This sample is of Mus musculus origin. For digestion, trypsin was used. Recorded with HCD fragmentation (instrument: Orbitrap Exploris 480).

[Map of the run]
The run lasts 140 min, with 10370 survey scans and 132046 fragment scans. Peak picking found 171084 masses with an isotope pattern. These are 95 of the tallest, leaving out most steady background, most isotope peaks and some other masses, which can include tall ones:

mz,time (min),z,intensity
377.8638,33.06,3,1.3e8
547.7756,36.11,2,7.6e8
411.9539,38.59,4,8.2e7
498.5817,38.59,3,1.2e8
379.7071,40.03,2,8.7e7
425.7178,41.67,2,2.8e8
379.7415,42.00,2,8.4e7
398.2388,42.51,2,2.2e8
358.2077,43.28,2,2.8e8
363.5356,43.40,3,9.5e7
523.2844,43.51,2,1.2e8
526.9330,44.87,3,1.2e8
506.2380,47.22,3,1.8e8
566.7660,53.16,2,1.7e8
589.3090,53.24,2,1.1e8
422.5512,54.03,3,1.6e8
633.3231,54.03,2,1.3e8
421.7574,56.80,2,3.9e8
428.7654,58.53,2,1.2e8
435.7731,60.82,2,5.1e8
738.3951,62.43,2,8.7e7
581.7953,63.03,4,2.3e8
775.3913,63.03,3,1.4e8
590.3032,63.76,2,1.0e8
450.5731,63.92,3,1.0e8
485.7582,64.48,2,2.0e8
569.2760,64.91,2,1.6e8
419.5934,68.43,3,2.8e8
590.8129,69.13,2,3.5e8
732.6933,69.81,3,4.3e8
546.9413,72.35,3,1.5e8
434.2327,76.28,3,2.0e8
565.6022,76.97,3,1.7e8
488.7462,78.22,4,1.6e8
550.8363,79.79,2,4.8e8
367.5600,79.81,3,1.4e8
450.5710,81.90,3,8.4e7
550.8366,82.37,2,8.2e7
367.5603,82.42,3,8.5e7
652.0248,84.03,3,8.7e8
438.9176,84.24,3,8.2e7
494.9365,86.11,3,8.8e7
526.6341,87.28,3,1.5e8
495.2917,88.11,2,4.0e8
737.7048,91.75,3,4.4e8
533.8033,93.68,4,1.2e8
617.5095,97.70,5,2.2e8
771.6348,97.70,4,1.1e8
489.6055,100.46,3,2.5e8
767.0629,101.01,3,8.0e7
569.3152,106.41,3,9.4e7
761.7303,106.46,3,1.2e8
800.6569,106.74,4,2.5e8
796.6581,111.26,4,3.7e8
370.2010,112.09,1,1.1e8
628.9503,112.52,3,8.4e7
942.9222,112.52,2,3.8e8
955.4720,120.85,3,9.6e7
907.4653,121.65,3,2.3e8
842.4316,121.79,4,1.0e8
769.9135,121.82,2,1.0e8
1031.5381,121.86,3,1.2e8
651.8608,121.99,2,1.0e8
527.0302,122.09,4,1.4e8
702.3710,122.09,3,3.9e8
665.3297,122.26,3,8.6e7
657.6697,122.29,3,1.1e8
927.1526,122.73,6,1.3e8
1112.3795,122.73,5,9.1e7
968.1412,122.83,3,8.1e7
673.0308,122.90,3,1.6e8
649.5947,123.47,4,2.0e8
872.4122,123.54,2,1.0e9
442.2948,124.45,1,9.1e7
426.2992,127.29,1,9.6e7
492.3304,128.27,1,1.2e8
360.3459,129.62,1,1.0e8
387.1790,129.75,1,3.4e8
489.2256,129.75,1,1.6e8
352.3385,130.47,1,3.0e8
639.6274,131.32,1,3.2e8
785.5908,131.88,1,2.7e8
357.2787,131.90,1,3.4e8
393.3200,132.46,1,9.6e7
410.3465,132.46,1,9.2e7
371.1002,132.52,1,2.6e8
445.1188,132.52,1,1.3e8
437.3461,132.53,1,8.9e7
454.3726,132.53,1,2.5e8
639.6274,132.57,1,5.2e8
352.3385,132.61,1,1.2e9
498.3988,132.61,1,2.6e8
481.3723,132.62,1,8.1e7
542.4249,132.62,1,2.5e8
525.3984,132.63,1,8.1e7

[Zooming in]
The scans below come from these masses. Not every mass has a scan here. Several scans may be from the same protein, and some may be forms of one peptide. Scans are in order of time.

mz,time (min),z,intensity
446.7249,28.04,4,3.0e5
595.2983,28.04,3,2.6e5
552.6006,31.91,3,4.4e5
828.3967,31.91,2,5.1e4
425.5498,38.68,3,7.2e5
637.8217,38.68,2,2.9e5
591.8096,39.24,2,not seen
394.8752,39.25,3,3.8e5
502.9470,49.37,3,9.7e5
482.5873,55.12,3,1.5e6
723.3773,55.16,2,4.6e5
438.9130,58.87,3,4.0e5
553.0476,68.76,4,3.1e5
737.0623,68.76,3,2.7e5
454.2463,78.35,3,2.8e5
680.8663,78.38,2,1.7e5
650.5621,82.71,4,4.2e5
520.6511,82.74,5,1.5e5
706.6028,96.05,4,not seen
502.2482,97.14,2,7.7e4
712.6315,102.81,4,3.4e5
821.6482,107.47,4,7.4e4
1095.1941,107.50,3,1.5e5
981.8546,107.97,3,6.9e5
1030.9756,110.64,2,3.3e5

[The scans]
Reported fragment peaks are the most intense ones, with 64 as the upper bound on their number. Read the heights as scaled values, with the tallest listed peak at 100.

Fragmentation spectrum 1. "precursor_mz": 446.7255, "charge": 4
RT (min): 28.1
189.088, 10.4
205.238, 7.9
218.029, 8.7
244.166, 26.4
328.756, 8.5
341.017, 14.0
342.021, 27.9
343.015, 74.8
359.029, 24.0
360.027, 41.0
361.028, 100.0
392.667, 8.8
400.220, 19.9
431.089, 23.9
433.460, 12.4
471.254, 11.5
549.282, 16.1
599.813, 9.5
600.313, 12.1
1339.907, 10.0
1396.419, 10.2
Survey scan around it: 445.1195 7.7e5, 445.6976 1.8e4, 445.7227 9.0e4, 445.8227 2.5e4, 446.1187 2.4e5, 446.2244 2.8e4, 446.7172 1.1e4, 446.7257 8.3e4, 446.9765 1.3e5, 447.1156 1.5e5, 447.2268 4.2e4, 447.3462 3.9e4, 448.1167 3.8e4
Proposed sequence: KEAAADTSGREEPPTPK
Est. probability: 90%
Source protein: Formin-like protein 1 (Fmnl1, Q9JL26)
Assigned peaks:
244.166: y2+ +PK
549.282: y10++
599.813: y11++ +T
400.220: b4+
471.254: b5+ +A
600.313: y11++ M+1

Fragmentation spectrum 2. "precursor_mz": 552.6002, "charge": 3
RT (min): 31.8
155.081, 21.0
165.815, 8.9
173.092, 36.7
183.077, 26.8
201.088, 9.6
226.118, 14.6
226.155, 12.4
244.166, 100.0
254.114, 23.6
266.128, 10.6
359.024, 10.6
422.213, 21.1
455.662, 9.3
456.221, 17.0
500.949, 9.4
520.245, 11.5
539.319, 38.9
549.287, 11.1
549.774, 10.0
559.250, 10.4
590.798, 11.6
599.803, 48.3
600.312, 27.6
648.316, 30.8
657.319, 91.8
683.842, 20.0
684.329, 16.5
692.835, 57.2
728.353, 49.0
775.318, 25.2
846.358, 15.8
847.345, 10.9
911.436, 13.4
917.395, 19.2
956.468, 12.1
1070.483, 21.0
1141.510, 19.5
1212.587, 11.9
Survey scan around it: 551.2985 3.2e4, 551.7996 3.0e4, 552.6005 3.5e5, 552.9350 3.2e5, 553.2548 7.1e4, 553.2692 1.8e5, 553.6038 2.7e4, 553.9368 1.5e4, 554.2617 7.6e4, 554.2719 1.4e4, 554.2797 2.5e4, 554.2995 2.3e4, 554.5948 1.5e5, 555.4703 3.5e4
Compared with scan 1, the neutral mass is about 128.09 Da lighter. The peaks in common include scan 1's y2+, y10++ and y11++.
Proposed sequence: EAAADTSGREEPPTPK
Est. probability: 90%
Source protein: Formin-like protein 1 (Fmnl1, Q9JL26)
Assigned peaks:
244.166: y2+ +PK
539.319: y5+ +PPT
549.287: y10++
599.803: y11++ +T
657.319: y12++ +D
692.835: y13++ +A
728.353: y14++ +A
201.088: b2+ +EA
559.250: b11++
226.155: y2-H2O+
590.798: y11-H2O++
648.316: y12-H2O++
683.842: y13-H2O++
684.329: y13-NH3++
183.077: b2-H2O+
254.114: b3-H2O+
173.092: a2+

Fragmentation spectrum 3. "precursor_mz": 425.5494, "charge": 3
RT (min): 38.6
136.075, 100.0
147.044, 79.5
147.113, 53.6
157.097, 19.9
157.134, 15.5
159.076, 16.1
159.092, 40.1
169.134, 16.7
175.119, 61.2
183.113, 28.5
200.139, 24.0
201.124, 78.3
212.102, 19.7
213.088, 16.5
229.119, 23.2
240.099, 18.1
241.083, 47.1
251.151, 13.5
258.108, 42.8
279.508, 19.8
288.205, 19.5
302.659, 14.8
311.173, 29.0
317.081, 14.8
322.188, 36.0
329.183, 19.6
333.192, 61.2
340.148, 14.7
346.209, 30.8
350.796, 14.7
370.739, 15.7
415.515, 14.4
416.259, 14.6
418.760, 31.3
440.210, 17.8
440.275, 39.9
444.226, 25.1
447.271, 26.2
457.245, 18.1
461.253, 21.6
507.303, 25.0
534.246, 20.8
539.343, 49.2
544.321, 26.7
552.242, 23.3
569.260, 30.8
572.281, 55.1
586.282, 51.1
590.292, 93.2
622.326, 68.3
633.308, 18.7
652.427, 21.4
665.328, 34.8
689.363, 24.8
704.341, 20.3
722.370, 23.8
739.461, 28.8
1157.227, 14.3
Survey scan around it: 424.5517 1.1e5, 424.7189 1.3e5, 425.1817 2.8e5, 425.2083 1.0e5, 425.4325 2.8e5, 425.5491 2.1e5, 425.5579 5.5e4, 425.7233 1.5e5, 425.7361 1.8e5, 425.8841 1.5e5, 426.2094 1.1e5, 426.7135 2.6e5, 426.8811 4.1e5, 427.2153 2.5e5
Proposed sequence: KAEQEVEQWK
Est. probability: 99%
Source protein: Formin-like protein 1 (Fmnl1, Q9JL26)
Assigned peaks:
147.113: y1+ +K
333.192: y2+ +W
461.253: y3+ +Q
590.292: y4+ +E
689.363: y5+ +V
200.139: b2+ +KA
329.183: b3+ +E
457.245: b4+ +Q
586.282: b5+ +E
444.226: y3-NH3+
572.281: y4-H2O+
183.113: b2-NH3+
311.173: b3-H2O+
440.210: b4-NH3+
569.260: b5-NH3+
159.092: imm W

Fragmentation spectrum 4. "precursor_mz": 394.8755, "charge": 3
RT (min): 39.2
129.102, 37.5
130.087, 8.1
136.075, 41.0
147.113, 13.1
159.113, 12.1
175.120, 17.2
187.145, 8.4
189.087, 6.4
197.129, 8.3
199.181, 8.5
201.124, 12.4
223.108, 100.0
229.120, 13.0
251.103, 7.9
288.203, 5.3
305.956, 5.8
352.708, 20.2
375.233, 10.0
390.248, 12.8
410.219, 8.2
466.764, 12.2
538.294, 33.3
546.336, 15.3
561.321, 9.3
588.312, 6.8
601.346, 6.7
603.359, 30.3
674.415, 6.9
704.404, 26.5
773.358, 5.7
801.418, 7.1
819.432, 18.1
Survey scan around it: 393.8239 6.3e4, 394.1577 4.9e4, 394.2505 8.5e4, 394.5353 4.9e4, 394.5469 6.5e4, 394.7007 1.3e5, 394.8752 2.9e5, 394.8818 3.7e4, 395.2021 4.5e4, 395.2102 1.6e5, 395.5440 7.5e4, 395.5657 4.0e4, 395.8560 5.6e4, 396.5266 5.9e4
Proposed sequence: SYLDTGGVSRK
Est. probability: 99%
Source protein: Formin-like protein 1 (Fmnl1, Q9JL26)
Assigned peaks:
147.113: y1+ +K
390.248: y3+ +SR
546.336: y5+ +GV
603.359: y6+ +G
704.404: y7+ +T
352.708: y7++
819.432: y8+ +D
410.219: y8++
466.764: y9++ +L
251.103: b2+ +SY
129.102: y1-H2O+
130.087: y1-NH3+
801.418: y8-H2O+
223.108: a2+
201.124: int(LD-CO)
229.120: int(LD)
136.075: imm Y

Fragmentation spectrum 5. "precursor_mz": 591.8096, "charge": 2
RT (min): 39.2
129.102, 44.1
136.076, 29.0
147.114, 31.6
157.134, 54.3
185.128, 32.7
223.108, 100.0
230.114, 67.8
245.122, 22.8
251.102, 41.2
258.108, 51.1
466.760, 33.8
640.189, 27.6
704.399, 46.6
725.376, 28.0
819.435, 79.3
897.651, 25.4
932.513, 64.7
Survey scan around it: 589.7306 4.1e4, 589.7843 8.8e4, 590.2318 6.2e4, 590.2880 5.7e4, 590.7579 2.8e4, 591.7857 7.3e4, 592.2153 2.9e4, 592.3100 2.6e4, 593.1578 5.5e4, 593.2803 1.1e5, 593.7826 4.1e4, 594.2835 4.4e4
The same neutral mass as scan 4, in a different charge state and at about the same time. The peaks in common include scan 4's b2+, y1+, y7+, y8+ and y9++.
Proposed sequence: SYLDTGGVSRK
Est. probability: 90%
Source protein: Formin-like protein 1 (Fmnl1, Q9JL26)
Assigned peaks:
147.114: y1+ +K
704.399: y7+
819.435: y8+ +D
932.513: y9+ +L
466.760: y9++
251.102: b2+ +SY
129.102: y1-H2O+
223.108: a2+
136.076: imm Y

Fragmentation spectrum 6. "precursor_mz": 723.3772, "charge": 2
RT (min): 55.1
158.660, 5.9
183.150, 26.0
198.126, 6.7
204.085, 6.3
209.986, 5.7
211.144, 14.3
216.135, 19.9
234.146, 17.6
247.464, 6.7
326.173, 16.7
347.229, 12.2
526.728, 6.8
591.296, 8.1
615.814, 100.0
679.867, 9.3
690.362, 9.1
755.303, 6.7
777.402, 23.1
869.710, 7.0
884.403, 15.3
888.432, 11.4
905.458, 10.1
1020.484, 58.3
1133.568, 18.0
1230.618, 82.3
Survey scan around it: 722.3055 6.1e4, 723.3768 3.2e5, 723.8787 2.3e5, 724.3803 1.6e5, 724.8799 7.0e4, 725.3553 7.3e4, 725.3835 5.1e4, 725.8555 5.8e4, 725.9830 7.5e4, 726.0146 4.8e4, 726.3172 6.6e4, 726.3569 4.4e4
Proposed sequence: SKPLDQSVEDLSK
Est. probability: 99%
Source protein: Formin-like protein 1 (Fmnl1, Q9JL26)
Assigned peaks:
234.146: y2+ +SK
347.229: y3+ +L
591.296: y5+ +ED
690.362: y6+ +V
777.402: y7+ +S
905.458: y8+ +Q
1020.484: y9+ +D
1133.568: y10+ +L
1230.618: y11+ +P
615.814: y11++
679.867: y12++ +K
216.135: b2+ +SK
888.432: y8-NH3+
198.126: b2-H2O+
326.173: b6-H2O++
183.150: int(PL-CO)
211.144: int(PL)

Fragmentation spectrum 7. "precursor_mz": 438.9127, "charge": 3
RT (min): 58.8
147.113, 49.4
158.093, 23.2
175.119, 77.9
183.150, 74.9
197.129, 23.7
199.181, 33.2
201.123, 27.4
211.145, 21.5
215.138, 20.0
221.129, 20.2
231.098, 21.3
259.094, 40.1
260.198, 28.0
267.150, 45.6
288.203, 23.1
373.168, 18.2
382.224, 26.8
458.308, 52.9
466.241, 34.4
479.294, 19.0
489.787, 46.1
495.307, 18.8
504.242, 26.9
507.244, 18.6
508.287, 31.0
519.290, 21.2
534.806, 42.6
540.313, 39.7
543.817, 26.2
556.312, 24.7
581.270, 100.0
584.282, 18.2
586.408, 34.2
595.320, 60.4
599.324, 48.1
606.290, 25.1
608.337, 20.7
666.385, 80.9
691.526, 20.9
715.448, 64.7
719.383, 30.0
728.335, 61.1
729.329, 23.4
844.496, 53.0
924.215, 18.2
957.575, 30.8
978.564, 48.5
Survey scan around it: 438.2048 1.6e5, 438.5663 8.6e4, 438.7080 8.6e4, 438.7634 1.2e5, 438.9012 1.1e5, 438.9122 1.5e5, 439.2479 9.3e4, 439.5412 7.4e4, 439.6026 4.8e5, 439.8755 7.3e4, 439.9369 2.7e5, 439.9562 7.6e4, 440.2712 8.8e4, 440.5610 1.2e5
Proposed sequence: VEELEEKGLIR
Est. probability: 99%
Source protein: Formin-like protein 1 (Fmnl1, Q9JL26)
Assigned peaks:
175.119: y1+ +R
288.203: y2+ +I
458.308: y4+ +GL
586.408: y5+ +K
715.448: y6+ +E
844.496: y7+ +E
957.575: y8+ +L
479.294: y8++
543.817: y9++ +E
608.337: y10++ +E
729.329: b6+
158.093: y1-NH3+
534.806: y9-H2O++
599.324: y10-H2O++
201.123: a2+

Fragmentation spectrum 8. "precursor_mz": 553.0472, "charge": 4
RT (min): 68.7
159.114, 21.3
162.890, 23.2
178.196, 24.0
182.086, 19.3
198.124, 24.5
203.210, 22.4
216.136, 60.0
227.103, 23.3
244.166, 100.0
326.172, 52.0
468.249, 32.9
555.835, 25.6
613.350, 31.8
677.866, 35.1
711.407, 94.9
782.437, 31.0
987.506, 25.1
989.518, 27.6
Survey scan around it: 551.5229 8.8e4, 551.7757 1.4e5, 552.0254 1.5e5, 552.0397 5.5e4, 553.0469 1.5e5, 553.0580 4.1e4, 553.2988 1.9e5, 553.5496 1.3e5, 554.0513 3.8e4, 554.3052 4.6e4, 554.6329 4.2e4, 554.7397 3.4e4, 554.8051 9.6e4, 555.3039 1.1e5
Proposed sequence: SKPLDQSVEDLSKAPPSSVPK
Est. probability: 90%
Source protein: Formin-like protein 1 (Fmnl1, Q9JL26)
Assigned peaks:
244.166: y2+ +PK
711.407: y7+
782.437: y8+ +A
555.835: y11++ +LSK
613.350: y12++ +D
677.866: y13++ +E
216.136: b2+ +SK
198.124: b2-H2O+
326.172: b6-H2O++
468.249: int(PPSSV)

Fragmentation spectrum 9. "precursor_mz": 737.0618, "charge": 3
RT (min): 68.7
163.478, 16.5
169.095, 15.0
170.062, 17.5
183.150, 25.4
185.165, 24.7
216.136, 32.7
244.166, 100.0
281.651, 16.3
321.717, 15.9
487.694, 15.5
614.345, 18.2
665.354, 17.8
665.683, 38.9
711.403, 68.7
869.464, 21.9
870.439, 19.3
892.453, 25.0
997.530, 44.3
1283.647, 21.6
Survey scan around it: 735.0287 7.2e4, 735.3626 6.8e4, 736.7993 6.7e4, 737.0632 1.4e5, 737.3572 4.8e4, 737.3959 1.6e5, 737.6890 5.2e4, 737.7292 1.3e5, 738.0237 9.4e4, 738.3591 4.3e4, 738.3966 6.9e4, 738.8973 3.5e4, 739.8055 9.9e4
The same neutral mass as scan 8, at another charge and at about the same time. Shared peaks include that scan's b2+, y2+ and y7+.
Proposed sequence: SKPLDQSVEDLSKAPPSSVPK
Est. probability: 90%
Source protein: Formin-like protein 1 (Fmnl1, Q9JL26)
Assigned peaks:
244.166: y2+ +PK
614.345: y6+
711.403: y7+ +P
892.453: y17++
997.530: y19++ +PL
665.354: y19+++
216.136: b2+ +SK
665.683: y19+++ M+1

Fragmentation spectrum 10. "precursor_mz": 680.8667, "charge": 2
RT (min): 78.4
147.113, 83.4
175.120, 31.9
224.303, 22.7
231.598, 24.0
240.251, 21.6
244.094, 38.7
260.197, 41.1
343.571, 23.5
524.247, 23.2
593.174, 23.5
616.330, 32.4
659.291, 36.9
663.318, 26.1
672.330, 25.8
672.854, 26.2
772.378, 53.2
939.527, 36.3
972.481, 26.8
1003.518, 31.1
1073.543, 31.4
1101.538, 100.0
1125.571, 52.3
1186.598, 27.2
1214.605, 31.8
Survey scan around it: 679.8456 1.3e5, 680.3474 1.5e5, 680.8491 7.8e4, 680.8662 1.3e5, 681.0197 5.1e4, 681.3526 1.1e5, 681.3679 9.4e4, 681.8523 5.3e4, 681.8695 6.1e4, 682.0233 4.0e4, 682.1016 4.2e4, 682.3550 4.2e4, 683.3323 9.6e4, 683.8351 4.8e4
Proposed sequence: RQQMDLISELK
Est. probability: 99%
Source protein: Formin-like protein 1 (Fmnl1, Q9JL26)
Assigned peaks:
147.113: y1+ +K
260.197: y2+ +L
659.291: b5+
772.378: b6+ +L
1101.538: b9+ +ISE
1073.543: a9+

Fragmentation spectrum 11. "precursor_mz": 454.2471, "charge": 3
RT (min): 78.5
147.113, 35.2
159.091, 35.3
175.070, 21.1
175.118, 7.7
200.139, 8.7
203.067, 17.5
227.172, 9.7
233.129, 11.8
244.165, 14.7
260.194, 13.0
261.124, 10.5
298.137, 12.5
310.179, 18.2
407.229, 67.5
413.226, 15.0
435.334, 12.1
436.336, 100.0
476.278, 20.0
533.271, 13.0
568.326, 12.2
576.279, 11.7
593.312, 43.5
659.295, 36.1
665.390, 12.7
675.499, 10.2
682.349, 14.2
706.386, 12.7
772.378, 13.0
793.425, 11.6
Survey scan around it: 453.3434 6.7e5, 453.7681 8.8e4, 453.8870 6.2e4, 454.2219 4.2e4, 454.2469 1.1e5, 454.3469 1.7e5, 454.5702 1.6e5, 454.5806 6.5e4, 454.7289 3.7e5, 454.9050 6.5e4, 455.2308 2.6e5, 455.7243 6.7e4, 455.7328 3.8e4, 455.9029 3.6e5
Same neutral mass as scan 10, at another charge and at about the same time. Shared peaks include scan 10's b5+, b6+, y1+ and y2+.
Proposed sequence: RQQMDLISELK
Est. probability: 99%
Source protein: Formin-like protein 1 (Fmnl1, Q9JL26)
Assigned peaks:
147.113: y1+ +K
260.194: y2+ +L
413.226: b3+ +RQQ
659.295: b5+ +MD
772.378: b6+ +L

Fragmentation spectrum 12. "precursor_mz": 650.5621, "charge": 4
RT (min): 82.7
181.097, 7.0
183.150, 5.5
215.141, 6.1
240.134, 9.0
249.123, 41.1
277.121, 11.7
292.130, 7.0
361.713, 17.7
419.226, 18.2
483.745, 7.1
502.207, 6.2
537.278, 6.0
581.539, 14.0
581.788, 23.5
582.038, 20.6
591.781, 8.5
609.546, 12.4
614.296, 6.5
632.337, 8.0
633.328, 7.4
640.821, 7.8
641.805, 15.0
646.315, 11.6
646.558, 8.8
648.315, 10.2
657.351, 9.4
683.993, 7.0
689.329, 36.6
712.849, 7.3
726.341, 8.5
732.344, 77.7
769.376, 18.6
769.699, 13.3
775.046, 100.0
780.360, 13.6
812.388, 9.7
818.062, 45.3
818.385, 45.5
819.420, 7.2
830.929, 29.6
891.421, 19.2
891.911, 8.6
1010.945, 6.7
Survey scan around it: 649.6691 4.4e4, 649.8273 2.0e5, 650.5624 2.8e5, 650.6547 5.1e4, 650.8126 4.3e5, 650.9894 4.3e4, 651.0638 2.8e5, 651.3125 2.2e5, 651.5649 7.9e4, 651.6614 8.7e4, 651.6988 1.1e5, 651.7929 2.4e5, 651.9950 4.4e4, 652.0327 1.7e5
Proposed sequence: FEKEQRPMEELSEEDRFMLR
Est. probability: 99%
Source protein: Formin-like protein 1 (Fmnl1, Q9JL26)
Assigned peaks:
361.713: y5++
419.226: y6++ +D
483.745: y7++ +E
591.781: y9++ +SE
648.315: y10++ +L
712.849: y11++ +E
891.421: y14++ +PME
689.329: y16+++ +QR
732.344: y17+++ +E
775.046: y18+++ +K
581.539: y18++++
818.062: y19+++ +E
277.121: b2+ +FE
819.420: y6-H2O+
249.123: a2+
646.315: p-NH3++++
581.788: y18++++ M+1
582.038: y18++++ M+2

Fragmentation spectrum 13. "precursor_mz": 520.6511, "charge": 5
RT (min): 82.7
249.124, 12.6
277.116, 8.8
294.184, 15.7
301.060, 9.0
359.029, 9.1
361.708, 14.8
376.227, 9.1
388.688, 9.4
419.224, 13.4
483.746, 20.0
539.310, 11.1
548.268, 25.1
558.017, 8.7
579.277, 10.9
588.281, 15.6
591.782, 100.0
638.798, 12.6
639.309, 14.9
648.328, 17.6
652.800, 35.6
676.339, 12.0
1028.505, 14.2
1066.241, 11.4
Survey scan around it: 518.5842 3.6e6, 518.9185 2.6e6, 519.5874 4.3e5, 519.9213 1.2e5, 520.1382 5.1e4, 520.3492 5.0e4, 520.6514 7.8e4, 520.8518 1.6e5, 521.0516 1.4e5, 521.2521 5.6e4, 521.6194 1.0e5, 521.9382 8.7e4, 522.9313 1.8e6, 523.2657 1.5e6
Same neutral mass as scan 12, in a different charge state and at about the same time. The peaks in common include that scan's b2+, y5++, y6++, y7++, y9++ and y10++.
Proposed sequence: FEKEQRPMEELSEEDRFMLR
Est. probability: 90%
Source protein: Formin-like protein 1 (Fmnl1, Q9JL26)
Assigned peaks:
361.708: y5++
419.224: y6++ +D
483.746: y7++ +E
548.268: y8++ +E
591.782: y9++ +S
648.328: y10++ +L
277.116: b2+ +FE
588.281: b9++
652.800: b10++ +E
1028.505: b8-H2O+
579.277: b9-H2O++
249.124: a2+

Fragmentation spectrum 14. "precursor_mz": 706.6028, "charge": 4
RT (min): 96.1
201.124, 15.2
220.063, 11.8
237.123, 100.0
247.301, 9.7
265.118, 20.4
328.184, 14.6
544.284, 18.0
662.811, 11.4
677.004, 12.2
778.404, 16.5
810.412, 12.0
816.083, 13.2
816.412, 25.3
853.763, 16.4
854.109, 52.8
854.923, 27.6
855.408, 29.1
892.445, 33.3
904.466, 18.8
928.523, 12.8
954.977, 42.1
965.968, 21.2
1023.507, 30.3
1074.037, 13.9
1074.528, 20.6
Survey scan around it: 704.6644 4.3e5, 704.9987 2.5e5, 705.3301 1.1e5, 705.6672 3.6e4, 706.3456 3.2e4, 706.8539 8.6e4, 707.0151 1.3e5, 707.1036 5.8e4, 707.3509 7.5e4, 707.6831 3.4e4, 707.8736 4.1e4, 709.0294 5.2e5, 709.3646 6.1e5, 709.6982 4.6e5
Proposed sequence: TYLDALTHTVPLRPAGAEEEDQSGPR
Est. probability: 90%
Source protein: Ankyrin repeat and SAM domain-containing protein 1A (Anks1a, P59672)
Assigned peaks:
544.284: y5+
854.923: y16++
904.466: y17++ +V
954.977: y18++ +T
1023.507: y19++ +H
1074.037: y20++ +T
816.083: y23+++ +DAL
853.763: y24+++ +L
265.118: b2+ +TY
778.404: b7+
1074.528: b20-NH3++
237.123: a2+
201.124: int(TV)
816.412: y23+++ M+1

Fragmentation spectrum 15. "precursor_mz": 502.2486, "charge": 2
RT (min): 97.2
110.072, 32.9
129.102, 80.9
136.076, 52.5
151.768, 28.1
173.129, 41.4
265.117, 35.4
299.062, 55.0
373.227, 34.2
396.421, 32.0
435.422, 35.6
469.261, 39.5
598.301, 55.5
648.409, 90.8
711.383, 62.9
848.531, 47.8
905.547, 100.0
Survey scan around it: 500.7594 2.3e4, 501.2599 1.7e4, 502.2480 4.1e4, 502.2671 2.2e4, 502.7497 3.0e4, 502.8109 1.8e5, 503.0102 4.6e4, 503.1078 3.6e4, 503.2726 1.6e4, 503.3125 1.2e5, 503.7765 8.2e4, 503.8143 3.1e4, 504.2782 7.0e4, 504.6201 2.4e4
Proposed sequence: EYLEFFR
Est. probability: 98%
Source protein: Zinc finger and BTB domain-containing protein 7A (Zbtb7a, O88939)
Assigned peaks:
469.261: y3+ +FFR
598.301: y4+ +E
711.383: y5+ +L
265.117: a2+
136.076: imm Y

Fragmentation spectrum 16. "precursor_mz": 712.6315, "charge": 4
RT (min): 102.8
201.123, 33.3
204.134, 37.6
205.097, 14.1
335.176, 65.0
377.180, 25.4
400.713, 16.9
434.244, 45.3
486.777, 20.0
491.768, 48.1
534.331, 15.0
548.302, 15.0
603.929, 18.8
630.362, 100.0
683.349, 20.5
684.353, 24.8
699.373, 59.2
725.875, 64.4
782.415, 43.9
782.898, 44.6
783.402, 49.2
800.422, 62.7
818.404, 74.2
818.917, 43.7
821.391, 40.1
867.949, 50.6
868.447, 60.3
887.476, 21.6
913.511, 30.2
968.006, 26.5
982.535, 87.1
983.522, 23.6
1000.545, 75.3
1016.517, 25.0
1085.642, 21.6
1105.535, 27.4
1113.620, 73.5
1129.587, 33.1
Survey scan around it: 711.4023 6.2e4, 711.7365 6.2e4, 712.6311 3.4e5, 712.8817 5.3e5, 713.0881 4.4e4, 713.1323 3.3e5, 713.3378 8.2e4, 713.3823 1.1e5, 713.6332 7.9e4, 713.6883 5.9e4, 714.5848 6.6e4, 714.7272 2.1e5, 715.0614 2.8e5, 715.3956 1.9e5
Proposed sequence: VTDRNITLSLVANPSHLEAADPVVMGK
Est. probability: 99%
Source protein: 2-oxoglutarate dehydrogenase complex component E1 (Ogdh, Q60597)
Assigned peaks:
204.134: y2+ +GK
335.176: y3+ +M
434.244: y4+ +V
630.362: y6+ +PV
887.476: y9+ +AAD
1016.517: y10+ +E
1129.587: y11+ +L
725.875: y14++ +PSH
782.898: y15++ +N
818.404: y16++ +A
867.949: y17++ +V
968.006: y19++ +SL
201.123: b2+ +VT
699.373: b6+
800.422: b7+ +T
400.713: b7++
913.511: b8+ +L
1000.545: b9+ +S
1113.620: b10+ +L
782.415: b7-H2O+
783.402: b7-NH3+
982.535: b9-H2O+
983.522: b9-NH3+
491.768: b9-H2O++
548.302: b10-H2O++
868.447: y17++ M+1

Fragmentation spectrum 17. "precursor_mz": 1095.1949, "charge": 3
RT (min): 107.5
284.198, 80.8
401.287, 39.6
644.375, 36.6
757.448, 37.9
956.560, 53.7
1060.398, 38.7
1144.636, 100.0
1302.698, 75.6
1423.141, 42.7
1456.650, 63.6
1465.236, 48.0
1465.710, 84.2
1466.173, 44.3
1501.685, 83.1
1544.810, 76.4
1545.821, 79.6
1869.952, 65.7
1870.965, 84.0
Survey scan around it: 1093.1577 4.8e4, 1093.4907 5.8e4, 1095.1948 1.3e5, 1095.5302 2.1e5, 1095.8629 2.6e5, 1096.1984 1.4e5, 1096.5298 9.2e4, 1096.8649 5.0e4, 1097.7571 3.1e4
Proposed sequence: AVLASMDNENMHTPDIGGQGTTSQAIQDIIR
Est. probability: 90%
Source protein: Isocitrate dehydrogenase [NAD] subunit gamma 1, mitochondrial (Idh3g, P70404)
Assigned peaks:
401.287: y3+ +IIR
644.375: y5+ +QD
757.448: y6+ +I
956.560: y8+ +QA
1144.636: y10+ +TS
1302.698: y12+ +GT
1544.810: y15+ +GGQ
1869.952: y18+ +PDI
284.198: b3+ +AVL
1456.650: y27-NH3++
1545.821: y15+ M+1
1870.965: y18+ M+1

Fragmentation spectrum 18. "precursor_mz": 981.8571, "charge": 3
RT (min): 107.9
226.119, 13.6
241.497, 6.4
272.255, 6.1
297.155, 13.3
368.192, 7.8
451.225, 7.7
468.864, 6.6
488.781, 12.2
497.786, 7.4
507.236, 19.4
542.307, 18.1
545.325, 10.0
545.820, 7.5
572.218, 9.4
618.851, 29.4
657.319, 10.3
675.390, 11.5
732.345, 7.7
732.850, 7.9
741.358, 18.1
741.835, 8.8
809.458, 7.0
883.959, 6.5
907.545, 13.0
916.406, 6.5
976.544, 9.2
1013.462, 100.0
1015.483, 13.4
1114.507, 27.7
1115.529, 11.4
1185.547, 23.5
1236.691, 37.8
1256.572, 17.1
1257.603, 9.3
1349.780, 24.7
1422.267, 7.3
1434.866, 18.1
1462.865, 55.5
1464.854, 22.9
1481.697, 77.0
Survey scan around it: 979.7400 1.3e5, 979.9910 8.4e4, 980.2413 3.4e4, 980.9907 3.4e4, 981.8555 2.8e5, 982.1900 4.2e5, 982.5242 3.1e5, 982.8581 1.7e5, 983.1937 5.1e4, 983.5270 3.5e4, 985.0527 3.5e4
Proposed sequence: ILRGPGDVVSIEILPGAAATPSGDDAQAPR
Est. probability: 90%
Source protein: Formin-like protein 1 (Fmnl1, Q9JL26)
Assigned peaks:
542.307: y5+
657.319: y6+ +D
916.406: y9+ +SGD
1013.462: y10+ +P
507.236: y10++
1114.507: y11+ +T
1185.547: y12+ +A
1256.572: y13+ +A
1481.697: y16+ +PGA
741.358: y16++
907.545: b9+
497.786: b10++ +S
1236.691: b12+ +IE
618.851: b12++
1349.780: b13+ +I
675.390: b13++
1462.865: b14+ +L
732.345: y16-H2O++
732.850: y16-NH3++
976.544: b10-H2O+
488.781: b10-H2O++
545.325: b11-H2O++
545.820: b11-NH3++
1434.866: a14+
226.119: int(PGA)
297.155: int(QAP)
368.192: int(AQAP)

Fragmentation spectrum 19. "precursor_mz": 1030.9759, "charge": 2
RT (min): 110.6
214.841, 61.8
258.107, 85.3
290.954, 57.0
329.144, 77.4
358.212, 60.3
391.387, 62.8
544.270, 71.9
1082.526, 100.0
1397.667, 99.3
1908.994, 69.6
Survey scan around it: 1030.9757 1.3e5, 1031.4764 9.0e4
Proposed sequence: TAQEAYESVVEYFGENPK
Est. probability: 60%
Source protein: Formin-like protein 1 (Fmnl1, Q9JL26), if the peptide is right
Assigned peaks:
358.212: y3+ +NPK
544.270: y5+ +GE
1082.526: y9+
1397.667: y12+ +ESV
258.107: int(QE)
329.144: int(AQE)

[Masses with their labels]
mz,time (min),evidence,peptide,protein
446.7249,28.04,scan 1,KEAAADTSGREEPPTPK,Fmnl1
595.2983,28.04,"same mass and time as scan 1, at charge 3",KEAAADTSGREEPPTPK,Fmnl1
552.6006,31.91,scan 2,EAAADTSGREEPPTPK,Fmnl1
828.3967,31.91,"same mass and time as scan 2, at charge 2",EAAADTSGREEPPTPK,Fmnl1
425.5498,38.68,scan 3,KAEQEVEQWK,Fmnl1
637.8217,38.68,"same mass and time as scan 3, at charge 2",KAEQEVEQWK,Fmnl1
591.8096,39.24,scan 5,SYLDTGGVSRK,Fmnl1
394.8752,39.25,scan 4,SYLDTGGVSRK,Fmnl1
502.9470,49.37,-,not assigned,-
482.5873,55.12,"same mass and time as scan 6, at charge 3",SKPLDQSVEDLSK,Fmnl1
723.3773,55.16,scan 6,SKPLDQSVEDLSK,Fmnl1
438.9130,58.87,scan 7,VEELEEKGLIR,Fmnl1
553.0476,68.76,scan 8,SKPLDQSVEDLSKAPPSSVPK,Fmnl1
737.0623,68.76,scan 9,SKPLDQSVEDLSKAPPSSVPK,Fmnl1
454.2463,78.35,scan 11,RQQMDLISELK,Fmnl1
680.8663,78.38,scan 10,RQQMDLISELK,Fmnl1
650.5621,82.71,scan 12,FEKEQRPMEELSEEDRFMLR,Fmnl1
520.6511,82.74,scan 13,FEKEQRPMEELSEEDRFMLR,Fmnl1
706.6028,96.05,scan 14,TYLDALTHTVPLRPAGAEEEDQSGPR,Anks1a
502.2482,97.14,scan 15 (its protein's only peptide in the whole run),EYLEFFR,Zbtb7a (rests on one peptide)
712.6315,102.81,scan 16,VTDRNITLSLVANPSHLEAADPVVMGK,Ogdh
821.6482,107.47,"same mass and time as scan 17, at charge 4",AVLASMDNENMHTPDIGGQGTTSQAIQDIIR,Idh3g
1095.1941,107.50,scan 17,AVLASMDNENMHTPDIGGQGTTSQAIQDIIR,Idh3g
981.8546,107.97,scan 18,ILRGPGDVVSIEILPGAAATPSGDDAQAPR,Fmnl1
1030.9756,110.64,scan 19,TAQEAYESVVEYFGENPK (uncertain),"Fmnl1, if the peptide is right"

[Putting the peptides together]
- Scans 1, 2, 3, 4, 5, 6, 7, 8, 9, 10, 11, 12, 13 and 18: 10 peptides of Formin-like protein 1 (Fmnl1, Q9JL26). These scans cover residues 89-99, 178-198, 479-519, 763-782, 994-1020 and 1027-1037 of its 1094 residues. Scan 19 may belong here too.